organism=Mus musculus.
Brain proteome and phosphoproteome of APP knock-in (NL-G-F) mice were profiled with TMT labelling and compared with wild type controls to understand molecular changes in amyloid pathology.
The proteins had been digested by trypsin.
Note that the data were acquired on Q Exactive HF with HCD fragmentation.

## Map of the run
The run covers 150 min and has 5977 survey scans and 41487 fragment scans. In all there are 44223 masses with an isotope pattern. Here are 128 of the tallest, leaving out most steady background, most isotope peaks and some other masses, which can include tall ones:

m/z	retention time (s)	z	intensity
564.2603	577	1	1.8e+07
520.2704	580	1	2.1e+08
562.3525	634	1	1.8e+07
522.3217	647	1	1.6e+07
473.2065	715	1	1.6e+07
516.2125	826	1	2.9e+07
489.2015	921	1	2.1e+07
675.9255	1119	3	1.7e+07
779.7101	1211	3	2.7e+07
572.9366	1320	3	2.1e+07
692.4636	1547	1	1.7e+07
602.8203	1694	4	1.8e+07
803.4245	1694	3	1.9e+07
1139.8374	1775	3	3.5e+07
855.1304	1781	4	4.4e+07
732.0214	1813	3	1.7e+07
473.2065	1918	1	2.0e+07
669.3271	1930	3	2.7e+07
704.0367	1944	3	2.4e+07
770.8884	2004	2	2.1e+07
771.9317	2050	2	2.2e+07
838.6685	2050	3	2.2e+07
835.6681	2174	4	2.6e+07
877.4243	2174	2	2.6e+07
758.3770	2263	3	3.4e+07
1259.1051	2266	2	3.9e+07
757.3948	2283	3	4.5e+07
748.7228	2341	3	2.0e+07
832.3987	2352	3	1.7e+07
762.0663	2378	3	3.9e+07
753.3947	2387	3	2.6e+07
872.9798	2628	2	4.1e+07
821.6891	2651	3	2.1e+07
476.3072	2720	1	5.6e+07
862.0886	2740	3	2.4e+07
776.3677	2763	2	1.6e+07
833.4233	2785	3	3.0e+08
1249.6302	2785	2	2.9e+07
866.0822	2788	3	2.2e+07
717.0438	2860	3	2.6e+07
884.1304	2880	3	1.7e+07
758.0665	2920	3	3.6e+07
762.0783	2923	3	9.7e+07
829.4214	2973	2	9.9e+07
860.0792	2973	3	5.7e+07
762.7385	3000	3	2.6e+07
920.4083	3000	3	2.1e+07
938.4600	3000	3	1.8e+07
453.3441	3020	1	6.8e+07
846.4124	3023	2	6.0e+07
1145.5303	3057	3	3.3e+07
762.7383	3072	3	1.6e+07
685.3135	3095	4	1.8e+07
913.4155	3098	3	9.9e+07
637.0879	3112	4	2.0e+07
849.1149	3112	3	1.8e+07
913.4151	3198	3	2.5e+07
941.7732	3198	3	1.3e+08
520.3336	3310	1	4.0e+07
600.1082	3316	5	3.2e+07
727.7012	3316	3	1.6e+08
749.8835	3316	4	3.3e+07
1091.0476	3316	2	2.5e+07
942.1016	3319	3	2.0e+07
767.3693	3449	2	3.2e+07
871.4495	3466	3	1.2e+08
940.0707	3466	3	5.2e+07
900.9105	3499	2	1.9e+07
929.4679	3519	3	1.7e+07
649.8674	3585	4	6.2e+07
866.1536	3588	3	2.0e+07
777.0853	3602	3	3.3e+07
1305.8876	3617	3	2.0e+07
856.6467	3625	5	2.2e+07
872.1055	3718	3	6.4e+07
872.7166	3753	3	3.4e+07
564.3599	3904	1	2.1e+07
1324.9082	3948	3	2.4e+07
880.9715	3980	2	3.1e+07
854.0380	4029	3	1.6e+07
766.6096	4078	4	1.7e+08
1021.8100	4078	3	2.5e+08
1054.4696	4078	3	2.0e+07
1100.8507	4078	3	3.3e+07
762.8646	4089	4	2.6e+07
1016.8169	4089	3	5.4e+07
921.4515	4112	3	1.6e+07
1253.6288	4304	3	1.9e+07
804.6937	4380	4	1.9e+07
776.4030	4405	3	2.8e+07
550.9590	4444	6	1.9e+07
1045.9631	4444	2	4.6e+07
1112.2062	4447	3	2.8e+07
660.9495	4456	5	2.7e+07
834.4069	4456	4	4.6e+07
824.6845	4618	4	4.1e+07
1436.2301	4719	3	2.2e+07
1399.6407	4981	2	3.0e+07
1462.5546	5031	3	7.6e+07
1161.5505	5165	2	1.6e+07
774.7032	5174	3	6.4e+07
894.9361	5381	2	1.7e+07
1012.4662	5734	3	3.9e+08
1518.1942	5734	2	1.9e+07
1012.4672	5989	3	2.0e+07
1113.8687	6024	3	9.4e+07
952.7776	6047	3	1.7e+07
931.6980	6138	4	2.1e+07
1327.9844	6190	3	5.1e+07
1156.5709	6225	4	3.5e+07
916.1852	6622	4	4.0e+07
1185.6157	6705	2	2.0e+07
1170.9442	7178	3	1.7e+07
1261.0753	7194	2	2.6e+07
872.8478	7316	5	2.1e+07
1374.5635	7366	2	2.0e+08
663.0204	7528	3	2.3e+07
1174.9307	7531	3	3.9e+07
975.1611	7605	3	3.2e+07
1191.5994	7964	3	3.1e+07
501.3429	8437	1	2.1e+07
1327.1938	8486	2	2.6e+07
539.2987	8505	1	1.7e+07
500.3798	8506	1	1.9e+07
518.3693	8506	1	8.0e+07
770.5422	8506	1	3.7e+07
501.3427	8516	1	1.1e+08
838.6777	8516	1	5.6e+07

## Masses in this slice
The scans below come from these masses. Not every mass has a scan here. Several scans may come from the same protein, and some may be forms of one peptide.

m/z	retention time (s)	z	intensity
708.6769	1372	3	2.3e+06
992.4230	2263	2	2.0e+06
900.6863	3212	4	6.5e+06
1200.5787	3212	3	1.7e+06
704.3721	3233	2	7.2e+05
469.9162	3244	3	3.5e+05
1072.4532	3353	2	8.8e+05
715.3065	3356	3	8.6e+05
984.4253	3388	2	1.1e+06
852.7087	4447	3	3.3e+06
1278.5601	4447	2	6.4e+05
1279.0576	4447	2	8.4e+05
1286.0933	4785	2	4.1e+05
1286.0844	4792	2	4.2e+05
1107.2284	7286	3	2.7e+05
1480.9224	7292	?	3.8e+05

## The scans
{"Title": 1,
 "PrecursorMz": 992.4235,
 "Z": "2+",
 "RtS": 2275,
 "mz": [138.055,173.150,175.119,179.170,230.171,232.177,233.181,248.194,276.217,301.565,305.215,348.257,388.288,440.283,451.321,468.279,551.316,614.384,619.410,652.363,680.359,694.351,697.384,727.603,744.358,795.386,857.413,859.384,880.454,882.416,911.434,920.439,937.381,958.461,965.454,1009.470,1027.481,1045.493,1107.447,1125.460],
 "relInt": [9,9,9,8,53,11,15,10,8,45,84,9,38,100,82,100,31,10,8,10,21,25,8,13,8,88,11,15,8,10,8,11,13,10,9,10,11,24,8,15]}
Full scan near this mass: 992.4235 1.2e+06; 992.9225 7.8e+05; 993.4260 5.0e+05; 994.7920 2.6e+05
Peak assignments: 451.321 y1, 694.351 y2, 857.413 y3, 958.461 y4, 1125.460 y5, 468.279 b1, 744.358 b3, 859.384 b4, 1027.481 y5-H3PO4, 1107.447 y5-H2O, 551.316 b2-CH4SO, 680.359 b3-CH4SO, 795.386 b4-CH4SO, 440.283 a1, 305.215 intact tag
Best match: [+304.2071]-YM[+15.9949]EDS[+79.9663]TYY[+79.9663]K[+304.2071]
Match probability: 80%
Other candidates: [+304.2071]-YM[+15.9949]EDS[+79.9663]TY[+79.9663]YK[+304.2071] - 15%
The peaks do not settle the modification site.
Source protein: Focal adhesion kinase 1 (Ptk2, P34152)

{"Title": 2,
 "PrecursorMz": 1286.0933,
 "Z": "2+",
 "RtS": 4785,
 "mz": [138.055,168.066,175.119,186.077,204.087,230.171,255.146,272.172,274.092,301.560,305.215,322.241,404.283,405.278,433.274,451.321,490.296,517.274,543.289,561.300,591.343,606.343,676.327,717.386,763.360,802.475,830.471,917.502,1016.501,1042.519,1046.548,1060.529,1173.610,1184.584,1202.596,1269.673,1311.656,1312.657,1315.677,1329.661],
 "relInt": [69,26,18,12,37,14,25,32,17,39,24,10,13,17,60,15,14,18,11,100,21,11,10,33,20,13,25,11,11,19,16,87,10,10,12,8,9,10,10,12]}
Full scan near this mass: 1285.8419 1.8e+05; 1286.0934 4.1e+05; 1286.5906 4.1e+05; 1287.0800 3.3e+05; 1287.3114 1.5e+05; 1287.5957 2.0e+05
Peak assignments: 175.119 y1, 272.172 y2, 561.300 y5, 676.327 y6, 763.360 y7, 1060.529 y10, 1173.610 y11, 433.274 b1, 490.296 b2, 591.343 b3, 255.146 y2-NH3, 543.289 y5-H2O, 1042.519 y10-H2O, 1329.661 y13-H3PO4, 717.386 b5-H3PO4, 830.471 b6-H3PO4, 917.502 b7-H3PO4, 1046.548 b8-H3PO4, 405.278 a1, 305.215 intact tag
Best match: [+304.2071]-QGTGS[+79.9663]LSESS[+79.9663]IPSISDTSTPR
Match probability: 40%
Other candidates: [+304.2071]-QGTGS[+79.9663]LSES[+79.9663]SIPSISDTSTPR - 20%; [+304.2071]-QGTGSLS[+79.9663]ESS[+79.9663]IPSISDTSTPR - 20%; [+304.2071]-QGTGSLS[+79.9663]ES[+79.9663]SIPSISDTSTPR - 10%
The peaks do not settle the modification site.
Source protein: Voltage-dependent R-type calcium channel subunit alpha-1E (Cacna1e, Q61290)

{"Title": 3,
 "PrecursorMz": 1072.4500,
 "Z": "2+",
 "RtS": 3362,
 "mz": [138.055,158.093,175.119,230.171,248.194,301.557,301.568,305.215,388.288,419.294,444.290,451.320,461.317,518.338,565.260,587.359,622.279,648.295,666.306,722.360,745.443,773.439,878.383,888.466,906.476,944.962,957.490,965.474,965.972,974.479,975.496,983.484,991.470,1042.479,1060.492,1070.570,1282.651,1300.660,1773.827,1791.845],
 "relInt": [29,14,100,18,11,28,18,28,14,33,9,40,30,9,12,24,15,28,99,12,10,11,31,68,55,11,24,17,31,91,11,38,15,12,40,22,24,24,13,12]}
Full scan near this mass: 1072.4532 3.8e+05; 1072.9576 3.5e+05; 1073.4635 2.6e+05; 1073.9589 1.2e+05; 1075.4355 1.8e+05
Peak assignments: 175.119 y1, 565.260 y5, 666.306 y6, 878.383 y8, 991.470 y9, 461.317 b1, 518.338 b2, 158.093 y1-NH3, 648.295 y6-H2O, 1060.492 y10-H3PO4, 587.359 b3-H3PO4, 773.439 b4-H3PO4, 888.466 b5-H3PO4, 305.215 intact tag
Best match: [+304.2071]-RGS[+79.9663]WDS[+79.9663]LPDTSSTDR
Match probability: 90%
Source protein: Leucine rich adaptor protein 1 (Lurap1, Q9D6I9)

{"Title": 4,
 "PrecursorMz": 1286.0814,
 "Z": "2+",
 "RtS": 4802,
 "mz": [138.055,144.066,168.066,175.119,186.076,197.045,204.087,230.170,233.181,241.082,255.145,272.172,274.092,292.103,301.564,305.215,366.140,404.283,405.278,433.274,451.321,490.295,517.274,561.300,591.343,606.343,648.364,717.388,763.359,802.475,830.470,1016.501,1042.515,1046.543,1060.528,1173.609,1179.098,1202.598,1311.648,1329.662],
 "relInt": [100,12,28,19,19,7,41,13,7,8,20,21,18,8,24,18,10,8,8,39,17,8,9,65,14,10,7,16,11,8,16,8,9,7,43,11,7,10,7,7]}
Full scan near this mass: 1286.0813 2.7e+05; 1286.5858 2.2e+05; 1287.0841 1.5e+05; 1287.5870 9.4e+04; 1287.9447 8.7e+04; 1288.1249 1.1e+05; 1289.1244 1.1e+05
Peak assignments: 175.119 y1, 272.172 y2, 561.300 y5, 763.359 y7, 1060.528 y10, 1173.609 y11, 433.274 b1, 490.295 b2, 591.343 b3, 648.364 b4, 255.145 y2-NH3, 1042.515 y10-H2O, 1329.662 y13-H3PO4, 717.388 b5-H3PO4, 830.470 b6-H3PO4, 1046.543 b8-H3PO4, 405.278 a1, 305.215 intact tag
Best match: [+304.2071]-QGTGS[+79.9663]LSESS[+79.9663]IPSISDTSTPR
Match probability: 50%
Other candidates: [+304.2071]-QGTGS[+79.9663]LSES[+79.9663]SIPSISDTSTPR - 25%; [+304.2071]-QGTGSLS[+79.9663]ESS[+79.9663]IPSISDTSTPR - 15%; [+304.2071]-QGTGSLS[+79.9663]ES[+79.9663]SIPSISDTSTPR - 5%
The peaks do not settle the modification site.
Source protein: Voltage-dependent R-type calcium channel subunit alpha-1E (Cacna1e, Q61290)

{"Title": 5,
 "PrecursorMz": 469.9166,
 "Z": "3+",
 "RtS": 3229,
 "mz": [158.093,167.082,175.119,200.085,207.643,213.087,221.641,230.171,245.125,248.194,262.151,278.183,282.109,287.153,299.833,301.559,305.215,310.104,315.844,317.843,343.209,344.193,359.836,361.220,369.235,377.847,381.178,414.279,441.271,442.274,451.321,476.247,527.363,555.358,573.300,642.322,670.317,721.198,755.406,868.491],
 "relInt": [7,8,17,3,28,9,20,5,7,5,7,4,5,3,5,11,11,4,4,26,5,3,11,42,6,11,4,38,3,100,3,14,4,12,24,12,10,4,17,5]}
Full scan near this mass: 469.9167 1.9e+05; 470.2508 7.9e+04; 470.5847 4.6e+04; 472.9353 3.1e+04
Peak assignments: 175.119 y1, 262.151 y2, 361.220 y3, 476.247 y4, 573.300 y5, 287.153 y5^2, 442.274 b1, 221.641 b1^2, 555.358 b2, 278.183 b2^2, 158.093 y1-NH3, 245.125 y2-NH3, 343.209 y3-H2O, 344.193 y3-NH3, 642.322 y6-H3PO4, 755.406 y7-H3PO4, 868.491 y8-H3PO4, 369.235 b4-H3PO4^2, 414.279 a1, 527.363 a2, 213.087 internal PD, 305.215 intact tag
Best match: [+304.2071]-HLLS[+79.9663]PDVSR
Match probability: 99%
Source protein: Voltage-dependent R-type calcium channel subunit alpha-1E (Cacna1e, Q61290)

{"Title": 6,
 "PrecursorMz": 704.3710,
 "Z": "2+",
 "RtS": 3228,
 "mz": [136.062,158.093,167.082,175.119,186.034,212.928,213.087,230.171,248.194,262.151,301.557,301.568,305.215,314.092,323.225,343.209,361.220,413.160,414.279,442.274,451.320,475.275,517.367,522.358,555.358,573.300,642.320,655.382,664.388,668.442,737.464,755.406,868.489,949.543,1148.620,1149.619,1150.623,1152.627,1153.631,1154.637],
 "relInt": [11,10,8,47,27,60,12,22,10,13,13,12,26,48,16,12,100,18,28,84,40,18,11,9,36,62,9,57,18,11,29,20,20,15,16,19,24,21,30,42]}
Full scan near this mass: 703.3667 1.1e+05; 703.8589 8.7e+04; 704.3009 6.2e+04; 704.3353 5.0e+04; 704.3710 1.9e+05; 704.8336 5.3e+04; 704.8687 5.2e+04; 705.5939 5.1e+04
The same neutral mass as scan 5, at another charge and at about the same time. Recurring here: scan 5's b1, b2, y1, y2, y3 and y5.
Peak assignments: 175.119 y1, 262.151 y2, 361.220 y3, 573.300 y5, 442.274 b1, 555.358 b2, 668.442 b3, 158.093 y1-NH3, 343.209 y3-H2O, 642.320 y6-H3PO4, 755.406 y7-H3PO4, 868.489 y8-H3PO4, 737.464 b4-H3PO4, 949.543 b6-H3PO4, 475.275 b6-H3PO4^2, 414.279 a1, 655.382 prec-H3PO4^2, 213.087 internal PD, 305.215 intact tag
Best match: [+304.2071]-HLLS[+79.9663]PDVSR
Match probability: 99%
Source protein: Voltage-dependent R-type calcium channel subunit alpha-1E (Cacna1e, Q61290)

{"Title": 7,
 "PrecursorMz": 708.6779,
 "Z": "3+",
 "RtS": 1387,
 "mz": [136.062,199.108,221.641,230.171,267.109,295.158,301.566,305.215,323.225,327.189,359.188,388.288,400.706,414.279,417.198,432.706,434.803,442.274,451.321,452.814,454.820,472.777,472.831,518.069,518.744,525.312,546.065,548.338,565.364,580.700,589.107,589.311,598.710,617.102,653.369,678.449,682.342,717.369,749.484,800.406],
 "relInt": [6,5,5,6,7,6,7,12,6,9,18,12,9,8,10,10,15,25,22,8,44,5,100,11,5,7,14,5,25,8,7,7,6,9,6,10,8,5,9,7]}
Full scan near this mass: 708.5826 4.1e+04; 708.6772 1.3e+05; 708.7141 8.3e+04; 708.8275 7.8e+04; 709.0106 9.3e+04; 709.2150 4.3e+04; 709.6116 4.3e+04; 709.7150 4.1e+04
Peak assignments: 451.321 y1, 565.364 y2, 678.449 y3, 749.484 y4, 442.274 b1, 221.641 b1^2, 589.311 b2, 295.158 b2^2, 717.369 b3, 359.188 b3^2, 432.706 b4^2, 548.338 y2-NH3, 525.312 b2-CH4SO, 653.369 b3-CH4SO, 800.406 b4-CH4SO, 414.279 a1, 305.215 intact tag
Best match: [+304.2071]-HM[+15.9949]QM[+15.9949]SS[+79.9663]QEALNK[+304.2071]
Match probability: 55%
Other candidates: [+304.2071]-HM[+15.9949]QM[+15.9949]S[+79.9663]SQEALNK[+304.2071] - 45%
The peaks do not settle the modification site.
Source protein: Voltage-dependent R-type calcium channel subunit alpha-1E (Cacna1e, Q61290)

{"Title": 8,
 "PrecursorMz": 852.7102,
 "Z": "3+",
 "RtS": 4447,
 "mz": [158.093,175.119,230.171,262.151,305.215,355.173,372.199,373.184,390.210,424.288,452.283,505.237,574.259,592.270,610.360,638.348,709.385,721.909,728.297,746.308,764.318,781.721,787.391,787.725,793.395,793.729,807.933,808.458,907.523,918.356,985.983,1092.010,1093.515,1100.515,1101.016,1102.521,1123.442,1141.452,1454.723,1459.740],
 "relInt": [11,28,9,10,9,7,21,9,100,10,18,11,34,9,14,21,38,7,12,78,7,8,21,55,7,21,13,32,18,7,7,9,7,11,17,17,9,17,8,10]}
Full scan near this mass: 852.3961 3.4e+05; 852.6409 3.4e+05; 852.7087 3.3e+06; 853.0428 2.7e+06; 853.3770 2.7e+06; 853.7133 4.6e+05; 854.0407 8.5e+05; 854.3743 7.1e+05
Peak assignments: 175.119 y1, 262.151 y2, 390.210 y3, 505.237 y4, 452.283 b1, 638.348 b3, 709.385 b4, 808.458 b5, 907.523 b6, 610.360 b9^2, 158.093 y1-NH3, 372.199 y3-H2O, 373.184 y3-NH3, 574.259 y5-H3PO4, 746.308 y7-H3PO4, 918.356 y9-H3PO4, 721.909 b12-H3PO4^2, 807.933 b14-H3PO4^2, 424.288 a1, 305.215 intact tag
Best match: [+304.2071]-FGEAVVVGRPGS[+79.9663]GDGDS[+79.9663]DQSR
Match probability: 99%
Source protein: Voltage-dependent R-type calcium channel subunit alpha-1E (Cacna1e, Q61290)

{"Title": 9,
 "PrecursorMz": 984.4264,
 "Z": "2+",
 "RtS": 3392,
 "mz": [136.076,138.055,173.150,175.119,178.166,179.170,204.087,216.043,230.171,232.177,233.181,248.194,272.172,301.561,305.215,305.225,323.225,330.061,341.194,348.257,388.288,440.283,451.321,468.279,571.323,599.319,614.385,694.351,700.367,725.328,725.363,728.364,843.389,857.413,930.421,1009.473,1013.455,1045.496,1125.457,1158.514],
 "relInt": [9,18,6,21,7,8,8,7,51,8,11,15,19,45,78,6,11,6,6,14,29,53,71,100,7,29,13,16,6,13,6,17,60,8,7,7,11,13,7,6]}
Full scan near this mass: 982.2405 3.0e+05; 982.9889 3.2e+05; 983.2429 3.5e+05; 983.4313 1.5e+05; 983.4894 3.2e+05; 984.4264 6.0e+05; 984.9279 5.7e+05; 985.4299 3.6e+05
Peak assignments: 451.321 y1, 694.351 y2, 857.413 y3, 1125.457 y5, 468.279 b1, 599.319 b2, 728.364 b3, 843.389 b4, 930.421 b5, 1013.455 b6-H3PO4, 440.283 a1, 571.323 a2, 700.367 a3, 136.076 Imm-Y, 216.043 Imm-Y(ph), 305.215 intact tag
Best match: [+304.2071]-YMEDST[+79.9663]YY[+79.9663]K[+304.2071]
Match probability: 45%
Other candidates: [+304.2071]-YMEDST[+79.9663]Y[+79.9663]YK[+304.2071] - 45%
The peaks do not settle the modification site.
Source protein: Focal adhesion kinase 1 (Ptk2, P34152)

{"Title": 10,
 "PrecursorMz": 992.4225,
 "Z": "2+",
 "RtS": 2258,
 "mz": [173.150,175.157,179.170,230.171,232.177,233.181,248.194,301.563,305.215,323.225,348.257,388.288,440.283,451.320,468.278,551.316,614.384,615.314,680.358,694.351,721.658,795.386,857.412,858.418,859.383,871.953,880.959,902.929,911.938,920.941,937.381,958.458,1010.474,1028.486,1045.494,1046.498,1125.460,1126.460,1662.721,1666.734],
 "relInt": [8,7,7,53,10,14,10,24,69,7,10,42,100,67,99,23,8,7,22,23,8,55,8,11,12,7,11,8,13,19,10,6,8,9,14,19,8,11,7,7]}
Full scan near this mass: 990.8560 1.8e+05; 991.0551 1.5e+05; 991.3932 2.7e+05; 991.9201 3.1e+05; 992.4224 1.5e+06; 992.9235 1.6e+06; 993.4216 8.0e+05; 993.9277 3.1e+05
Peak assignments: 451.320 y1, 694.351 y2, 857.412 y3, 958.458 y4, 1125.460 y5, 468.278 b1, 615.314 b2, 859.383 b4, 551.316 b2-CH4SO, 680.358 b3-CH4SO, 795.386 b4-CH4SO, 440.283 a1, 305.215 intact tag, 1126.460 y5+i
Best match: [+304.2071]-YM[+15.9949]EDS[+79.9663]TYY[+79.9663]K[+304.2071]
Match probability: 80%
Other candidates: [+304.2071]-YM[+15.9949]EDS[+79.9663]TY[+79.9663]YK[+304.2071] - 15%
The peaks do not settle the modification site.
Source protein: Focal adhesion kinase 1 (Ptk2, P34152)

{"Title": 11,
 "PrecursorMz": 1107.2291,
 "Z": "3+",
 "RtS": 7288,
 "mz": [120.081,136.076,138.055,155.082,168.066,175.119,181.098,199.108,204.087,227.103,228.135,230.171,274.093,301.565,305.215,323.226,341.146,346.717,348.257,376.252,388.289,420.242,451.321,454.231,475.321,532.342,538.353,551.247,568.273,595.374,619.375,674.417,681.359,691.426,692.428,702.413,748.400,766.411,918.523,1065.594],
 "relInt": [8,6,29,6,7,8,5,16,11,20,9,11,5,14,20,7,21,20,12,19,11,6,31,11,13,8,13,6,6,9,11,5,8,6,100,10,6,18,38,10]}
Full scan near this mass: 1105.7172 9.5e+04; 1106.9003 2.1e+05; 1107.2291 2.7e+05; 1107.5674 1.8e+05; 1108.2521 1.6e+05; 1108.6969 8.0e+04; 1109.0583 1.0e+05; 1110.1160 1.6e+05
Peak assignments: 451.321 y1, 538.353 y2, 595.374 y3, 692.428 y4, 346.717 y4^2, 918.523 y6, 1065.594 y7, 376.252 b1, 475.321 b2, 532.342 b3, 619.375 b4, 766.411 b5, 674.417 y4-H2O, 702.413 b5-CH4SO, 748.400 b5-H2O, 348.257 a1, 155.082 internal PG, 199.108 internal PE-CO, 227.103 internal PE, 228.135 internal NL, 341.146 internal PEN, 454.231 internal PENL, 568.273 internal PENLN, 681.359 internal PENLNL, 120.081 Imm-F, 305.215 intact tag
Best match: [+304.2071]-AVGSM[+15.9949]PT[+79.9663]AGSAGSVPENLNLFPEPGSK[+304.2071] with an M+1 precursor
Match probability: 45%
Other candidates: [+304.2071]-AVGSM[+15.9949]PTAGS[+79.9663]AGSVPENLNLFPEPGSK[+304.2071] with an M+1 precursor - 25%; [+304.2071]-AVGSM[+15.9949]PTAGSAGS[+79.9663]VPENLNLFPEPGSK[+304.2071] with an M+1 precursor - 15%
The peaks do not settle the modification site.
Source protein: Stromal membrane-associated protein 2 (Smap2, Q7TN29)

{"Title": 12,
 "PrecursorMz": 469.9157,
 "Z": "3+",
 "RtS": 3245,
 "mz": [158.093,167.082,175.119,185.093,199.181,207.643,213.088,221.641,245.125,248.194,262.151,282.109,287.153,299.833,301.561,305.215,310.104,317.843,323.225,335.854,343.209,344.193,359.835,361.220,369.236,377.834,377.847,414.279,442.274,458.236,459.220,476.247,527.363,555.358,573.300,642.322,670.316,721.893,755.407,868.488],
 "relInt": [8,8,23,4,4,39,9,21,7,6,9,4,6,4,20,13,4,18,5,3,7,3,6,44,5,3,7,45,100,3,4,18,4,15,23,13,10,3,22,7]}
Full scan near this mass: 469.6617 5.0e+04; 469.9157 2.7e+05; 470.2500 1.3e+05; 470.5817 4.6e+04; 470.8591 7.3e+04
Same neutral mass as scan 6, at another charge and at about the same time. Recurring here: scan 6's b1, b2, y1, y2, y3 and y5.
Peak assignments: 175.119 y1, 262.151 y2, 361.220 y3, 476.247 y4, 573.300 y5, 287.153 y5^2, 442.274 b1, 221.641 b1^2, 555.358 b2, 158.093 y1-NH3, 245.125 y2-NH3, 343.209 y3-H2O, 344.193 y3-NH3, 458.236 y4-H2O, 459.220 y4-NH3, 642.322 y6-H3PO4, 755.407 y7-H3PO4, 868.488 y8-H3PO4, 369.236 b4-H3PO4^2, 414.279 a1, 527.363 a2, 185.093 internal PD-CO, 213.088 internal PD, 305.215 intact tag
Best match: [+304.2071]-HLLS[+79.9663]PDVSR
Match probability: 99%
Source protein: Voltage-dependent R-type calcium channel subunit alpha-1E (Cacna1e, Q61290)

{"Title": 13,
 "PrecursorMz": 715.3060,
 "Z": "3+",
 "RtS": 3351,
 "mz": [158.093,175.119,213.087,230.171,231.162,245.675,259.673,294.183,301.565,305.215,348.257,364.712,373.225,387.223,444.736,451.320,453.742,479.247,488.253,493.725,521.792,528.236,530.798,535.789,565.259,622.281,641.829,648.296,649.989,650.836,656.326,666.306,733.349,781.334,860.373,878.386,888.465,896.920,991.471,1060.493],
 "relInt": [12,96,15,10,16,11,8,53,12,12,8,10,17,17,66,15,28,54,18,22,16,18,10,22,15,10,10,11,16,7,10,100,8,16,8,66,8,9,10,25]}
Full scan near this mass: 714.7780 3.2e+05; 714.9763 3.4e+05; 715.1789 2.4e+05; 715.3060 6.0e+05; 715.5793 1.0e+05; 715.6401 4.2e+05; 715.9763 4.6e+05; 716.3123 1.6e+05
The same neutral mass as scan 3, at another charge and at about the same time. The peaks in common include that scan's y1, y5, y6, y8 and y9.
Peak assignments: 175.119 y1, 565.259 y5, 666.306 y6, 781.334 y7, 878.386 y8, 991.471 y9, 231.162 b1^2, 259.673 b2^2, 493.725 b5^2, 158.093 y1-NH3, 648.296 y6-H2O, 860.373 y8-H2O, 1060.493 y10-H3PO4, 294.183 b3-H3PO4^2, 387.223 b4-H3PO4^2, 888.465 b5-H3PO4, 444.736 b5-H3PO4^2, 528.236 b6-H3PO4^2, 213.087 internal PD, 305.215 intact tag
Best match: [+304.2071]-RGS[+79.9663]WDS[+79.9663]LPDTSSTDR
Match probability: 99%
Source protein: Leucine rich adaptor protein 1 (Lurap1, Q9D6I9)

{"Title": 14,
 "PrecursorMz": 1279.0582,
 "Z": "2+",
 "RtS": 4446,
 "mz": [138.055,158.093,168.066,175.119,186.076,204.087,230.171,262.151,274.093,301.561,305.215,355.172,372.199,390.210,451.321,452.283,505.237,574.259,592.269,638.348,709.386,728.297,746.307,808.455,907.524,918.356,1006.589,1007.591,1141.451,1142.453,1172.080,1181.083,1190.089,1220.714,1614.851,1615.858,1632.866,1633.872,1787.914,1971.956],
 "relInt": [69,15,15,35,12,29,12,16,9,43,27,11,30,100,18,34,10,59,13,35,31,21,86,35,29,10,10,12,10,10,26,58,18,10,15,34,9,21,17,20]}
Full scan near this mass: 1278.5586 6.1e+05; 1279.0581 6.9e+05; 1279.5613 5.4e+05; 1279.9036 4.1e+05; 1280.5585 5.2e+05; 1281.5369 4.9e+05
Peak assignments: 175.119 y1, 262.151 y2, 390.210 y3, 505.237 y4, 452.283 b1, 638.348 b3, 709.386 b4, 808.455 b5, 907.524 b6, 1006.589 b7, 158.093 y1-NH3, 372.199 y3-H2O, 574.259 y5-H3PO4, 746.307 y7-H3PO4, 918.356 y9-H3PO4, 1614.851 b14-H3PO4, 305.215 intact tag, 1007.591 b7+i, 1615.858 b14-H3PO4+i
Best match: [+304.2071]-FGEAVVVGRPGS[+79.9663]GDGDS[+79.9663]DQSR with an M+1 precursor
Match probability: 98%
Source protein: Voltage-dependent R-type calcium channel subunit alpha-1E (Cacna1e, Q61290)

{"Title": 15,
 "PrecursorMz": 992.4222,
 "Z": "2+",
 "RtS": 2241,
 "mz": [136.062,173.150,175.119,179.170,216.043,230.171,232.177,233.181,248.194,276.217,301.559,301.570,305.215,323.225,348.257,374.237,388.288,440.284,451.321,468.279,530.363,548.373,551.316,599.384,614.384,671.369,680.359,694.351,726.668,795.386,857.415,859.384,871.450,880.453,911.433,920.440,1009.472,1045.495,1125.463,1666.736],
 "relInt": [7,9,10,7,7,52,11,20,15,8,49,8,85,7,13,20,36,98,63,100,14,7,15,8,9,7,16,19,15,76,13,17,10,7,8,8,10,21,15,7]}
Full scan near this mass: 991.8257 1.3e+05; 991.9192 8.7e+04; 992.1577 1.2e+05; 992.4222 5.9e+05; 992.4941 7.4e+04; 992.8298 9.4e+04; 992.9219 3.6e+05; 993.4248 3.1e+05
Peak assignments: 451.321 y1, 694.351 y2, 857.415 y3, 1125.463 y5, 468.279 b1, 859.384 b4, 551.316 b2-CH4SO, 680.359 b3-CH4SO, 795.386 b4-CH4SO, 440.284 a1, 216.043 Imm-Y(ph), 305.215 intact tag
Best match: [+304.2071]-YM[+15.9949]EDS[+79.9663]TYY[+79.9663]K[+304.2071]
Match probability: 55%
Other candidates: [+304.2071]-YM[+15.9949]EDST[+79.9663]YY[+79.9663]K[+304.2071] - 30%; [+304.2071]-YM[+15.9949]EDS[+79.9663]TY[+79.9663]YK[+304.2071] - 10%; [+304.2071]-YM[+15.9949]EDST[+79.9663]Y[+79.9663]YK[+304.2071] - 5%
The peaks do not settle the modification site.
Source protein: Focal adhesion kinase 1 (Ptk2, P34152)

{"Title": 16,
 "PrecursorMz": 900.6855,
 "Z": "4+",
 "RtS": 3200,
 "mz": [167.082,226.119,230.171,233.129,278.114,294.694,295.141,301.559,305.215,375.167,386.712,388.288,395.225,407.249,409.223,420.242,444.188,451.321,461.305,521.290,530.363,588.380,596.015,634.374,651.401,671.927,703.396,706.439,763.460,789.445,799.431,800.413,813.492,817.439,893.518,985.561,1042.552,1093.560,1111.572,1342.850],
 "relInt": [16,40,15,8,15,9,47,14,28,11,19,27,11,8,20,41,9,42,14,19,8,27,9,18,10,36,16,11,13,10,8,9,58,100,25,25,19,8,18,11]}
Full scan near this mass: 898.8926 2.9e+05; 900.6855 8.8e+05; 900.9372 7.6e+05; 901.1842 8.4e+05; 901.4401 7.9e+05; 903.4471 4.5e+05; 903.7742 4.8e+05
Peak assignments: 451.321 y1, 588.380 y2, 294.694 y2^2, 813.492 y4, 407.249 y4^2, 1342.850 y6, 671.927 y6^2, 420.242 b1, 521.290 b2, 634.374 b3, 706.439 y7-H3PO4^2, 763.460 y8-H3PO4^2, 893.518 y10-H3PO4^2, 985.561 y12-H3PO4^2, 703.396 b4-H3PO4, 817.439 b5-H3PO4, 1042.552 b7-H3PO4, 226.119 internal PQ, 278.114 internal YN, 375.167 internal PYN, 530.363 internal PK[+304.2071], 305.215 intact tag
Best match: [+304.2071]-DTLS[+79.9663]NPQS[+79.9663]PQPSPYNS[+79.9663]PK[+304.2071]PQHK[+304.2071]
Match probability: 85%
Other candidates: [+304.2071]-DTLS[+79.9663]NPQSPQPS[+79.9663]PYNS[+79.9663]PK[+304.2071]PQHK[+304.2071] - 15%
The peaks do not settle the modification site.
Source protein: E3 ubiquitin-protein ligase NEDD4-like (Nedd4l, Q8CFI0)

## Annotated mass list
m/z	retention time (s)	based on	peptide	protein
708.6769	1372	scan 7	[+304.2071]-HM[+15.9949]QM[+15.9949]SS[+79.9663]QEALNK[+304.2071] (site uncertain)	Cacna1e
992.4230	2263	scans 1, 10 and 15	[+304.2071]-YM[+15.9949]EDS[+79.9663]TYY[+79.9663]K[+304.2071] (site uncertain)	Ptk2
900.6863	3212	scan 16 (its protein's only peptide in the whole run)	[+304.2071]-DTLS[+79.9663]NPQS[+79.9663]PQPSPYNS[+79.9663]PK[+304.2071]PQHK[+304.2071] (site uncertain)	Nedd4l (rests on one peptide)
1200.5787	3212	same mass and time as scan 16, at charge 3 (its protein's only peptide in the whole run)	[+304.2071]-DTLS[+79.9663]NPQS[+79.9663]PQPSPYNS[+79.9663]PK[+304.2071]PQHK[+304.2071] (site uncertain)	Nedd4l (rests on one peptide)
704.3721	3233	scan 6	[+304.2071]-HLLS[+79.9663]PDVSR	Cacna1e
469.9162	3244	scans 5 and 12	[+304.2071]-HLLS[+79.9663]PDVSR	Cacna1e
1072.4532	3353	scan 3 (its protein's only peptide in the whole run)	[+304.2071]-RGS[+79.9663]WDS[+79.9663]LPDTSSTDR	Lurap1 (rests on one peptide)
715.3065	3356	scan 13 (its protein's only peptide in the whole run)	[+304.2071]-RGS[+79.9663]WDS[+79.9663]LPDTSSTDR	Lurap1 (rests on one peptide)
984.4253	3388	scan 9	[+304.2071]-YMEDST[+79.9663]YY[+79.9663]K[+304.2071] (site uncertain)	Ptk2
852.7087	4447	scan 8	[+304.2071]-FGEAVVVGRPGS[+79.9663]GDGDS[+79.9663]DQSR	Cacna1e
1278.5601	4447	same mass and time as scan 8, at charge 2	[+304.2071]-FGEAVVVGRPGS[+79.9663]GDGDS[+79.9663]DQSR	Cacna1e
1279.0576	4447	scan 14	[+304.2071]-FGEAVVVGRPGS[+79.9663]GDGDS[+79.9663]DQSR with an M+1 precursor	Cacna1e
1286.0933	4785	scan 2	[+304.2071]-QGTGS[+79.9663]LSESS[+79.9663]IPSISDTSTPR (site uncertain)	Cacna1e
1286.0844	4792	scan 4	[+304.2071]-QGTGS[+79.9663]LSESS[+79.9663]IPSISDTSTPR (site uncertain)	Cacna1e
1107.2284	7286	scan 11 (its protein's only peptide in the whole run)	[+304.2071]-AVGSM[+15.9949]PT[+79.9663]AGSAGSVPENLNLFPEPGSK[+304.2071] with an M+1 precursor (site uncertain)	Smap2 (rests on one peptide)
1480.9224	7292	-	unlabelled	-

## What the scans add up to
- Scans 2, 4, 5, 6, 7, 8, 12 and 14: 4 peptides of Voltage-dependent R-type calcium channel subunit alpha-1E (Cacna1e, Q61290). These scans cover residues 4-24, 789-800, 2051-2059 and 2093-2113 of its 2272 residues.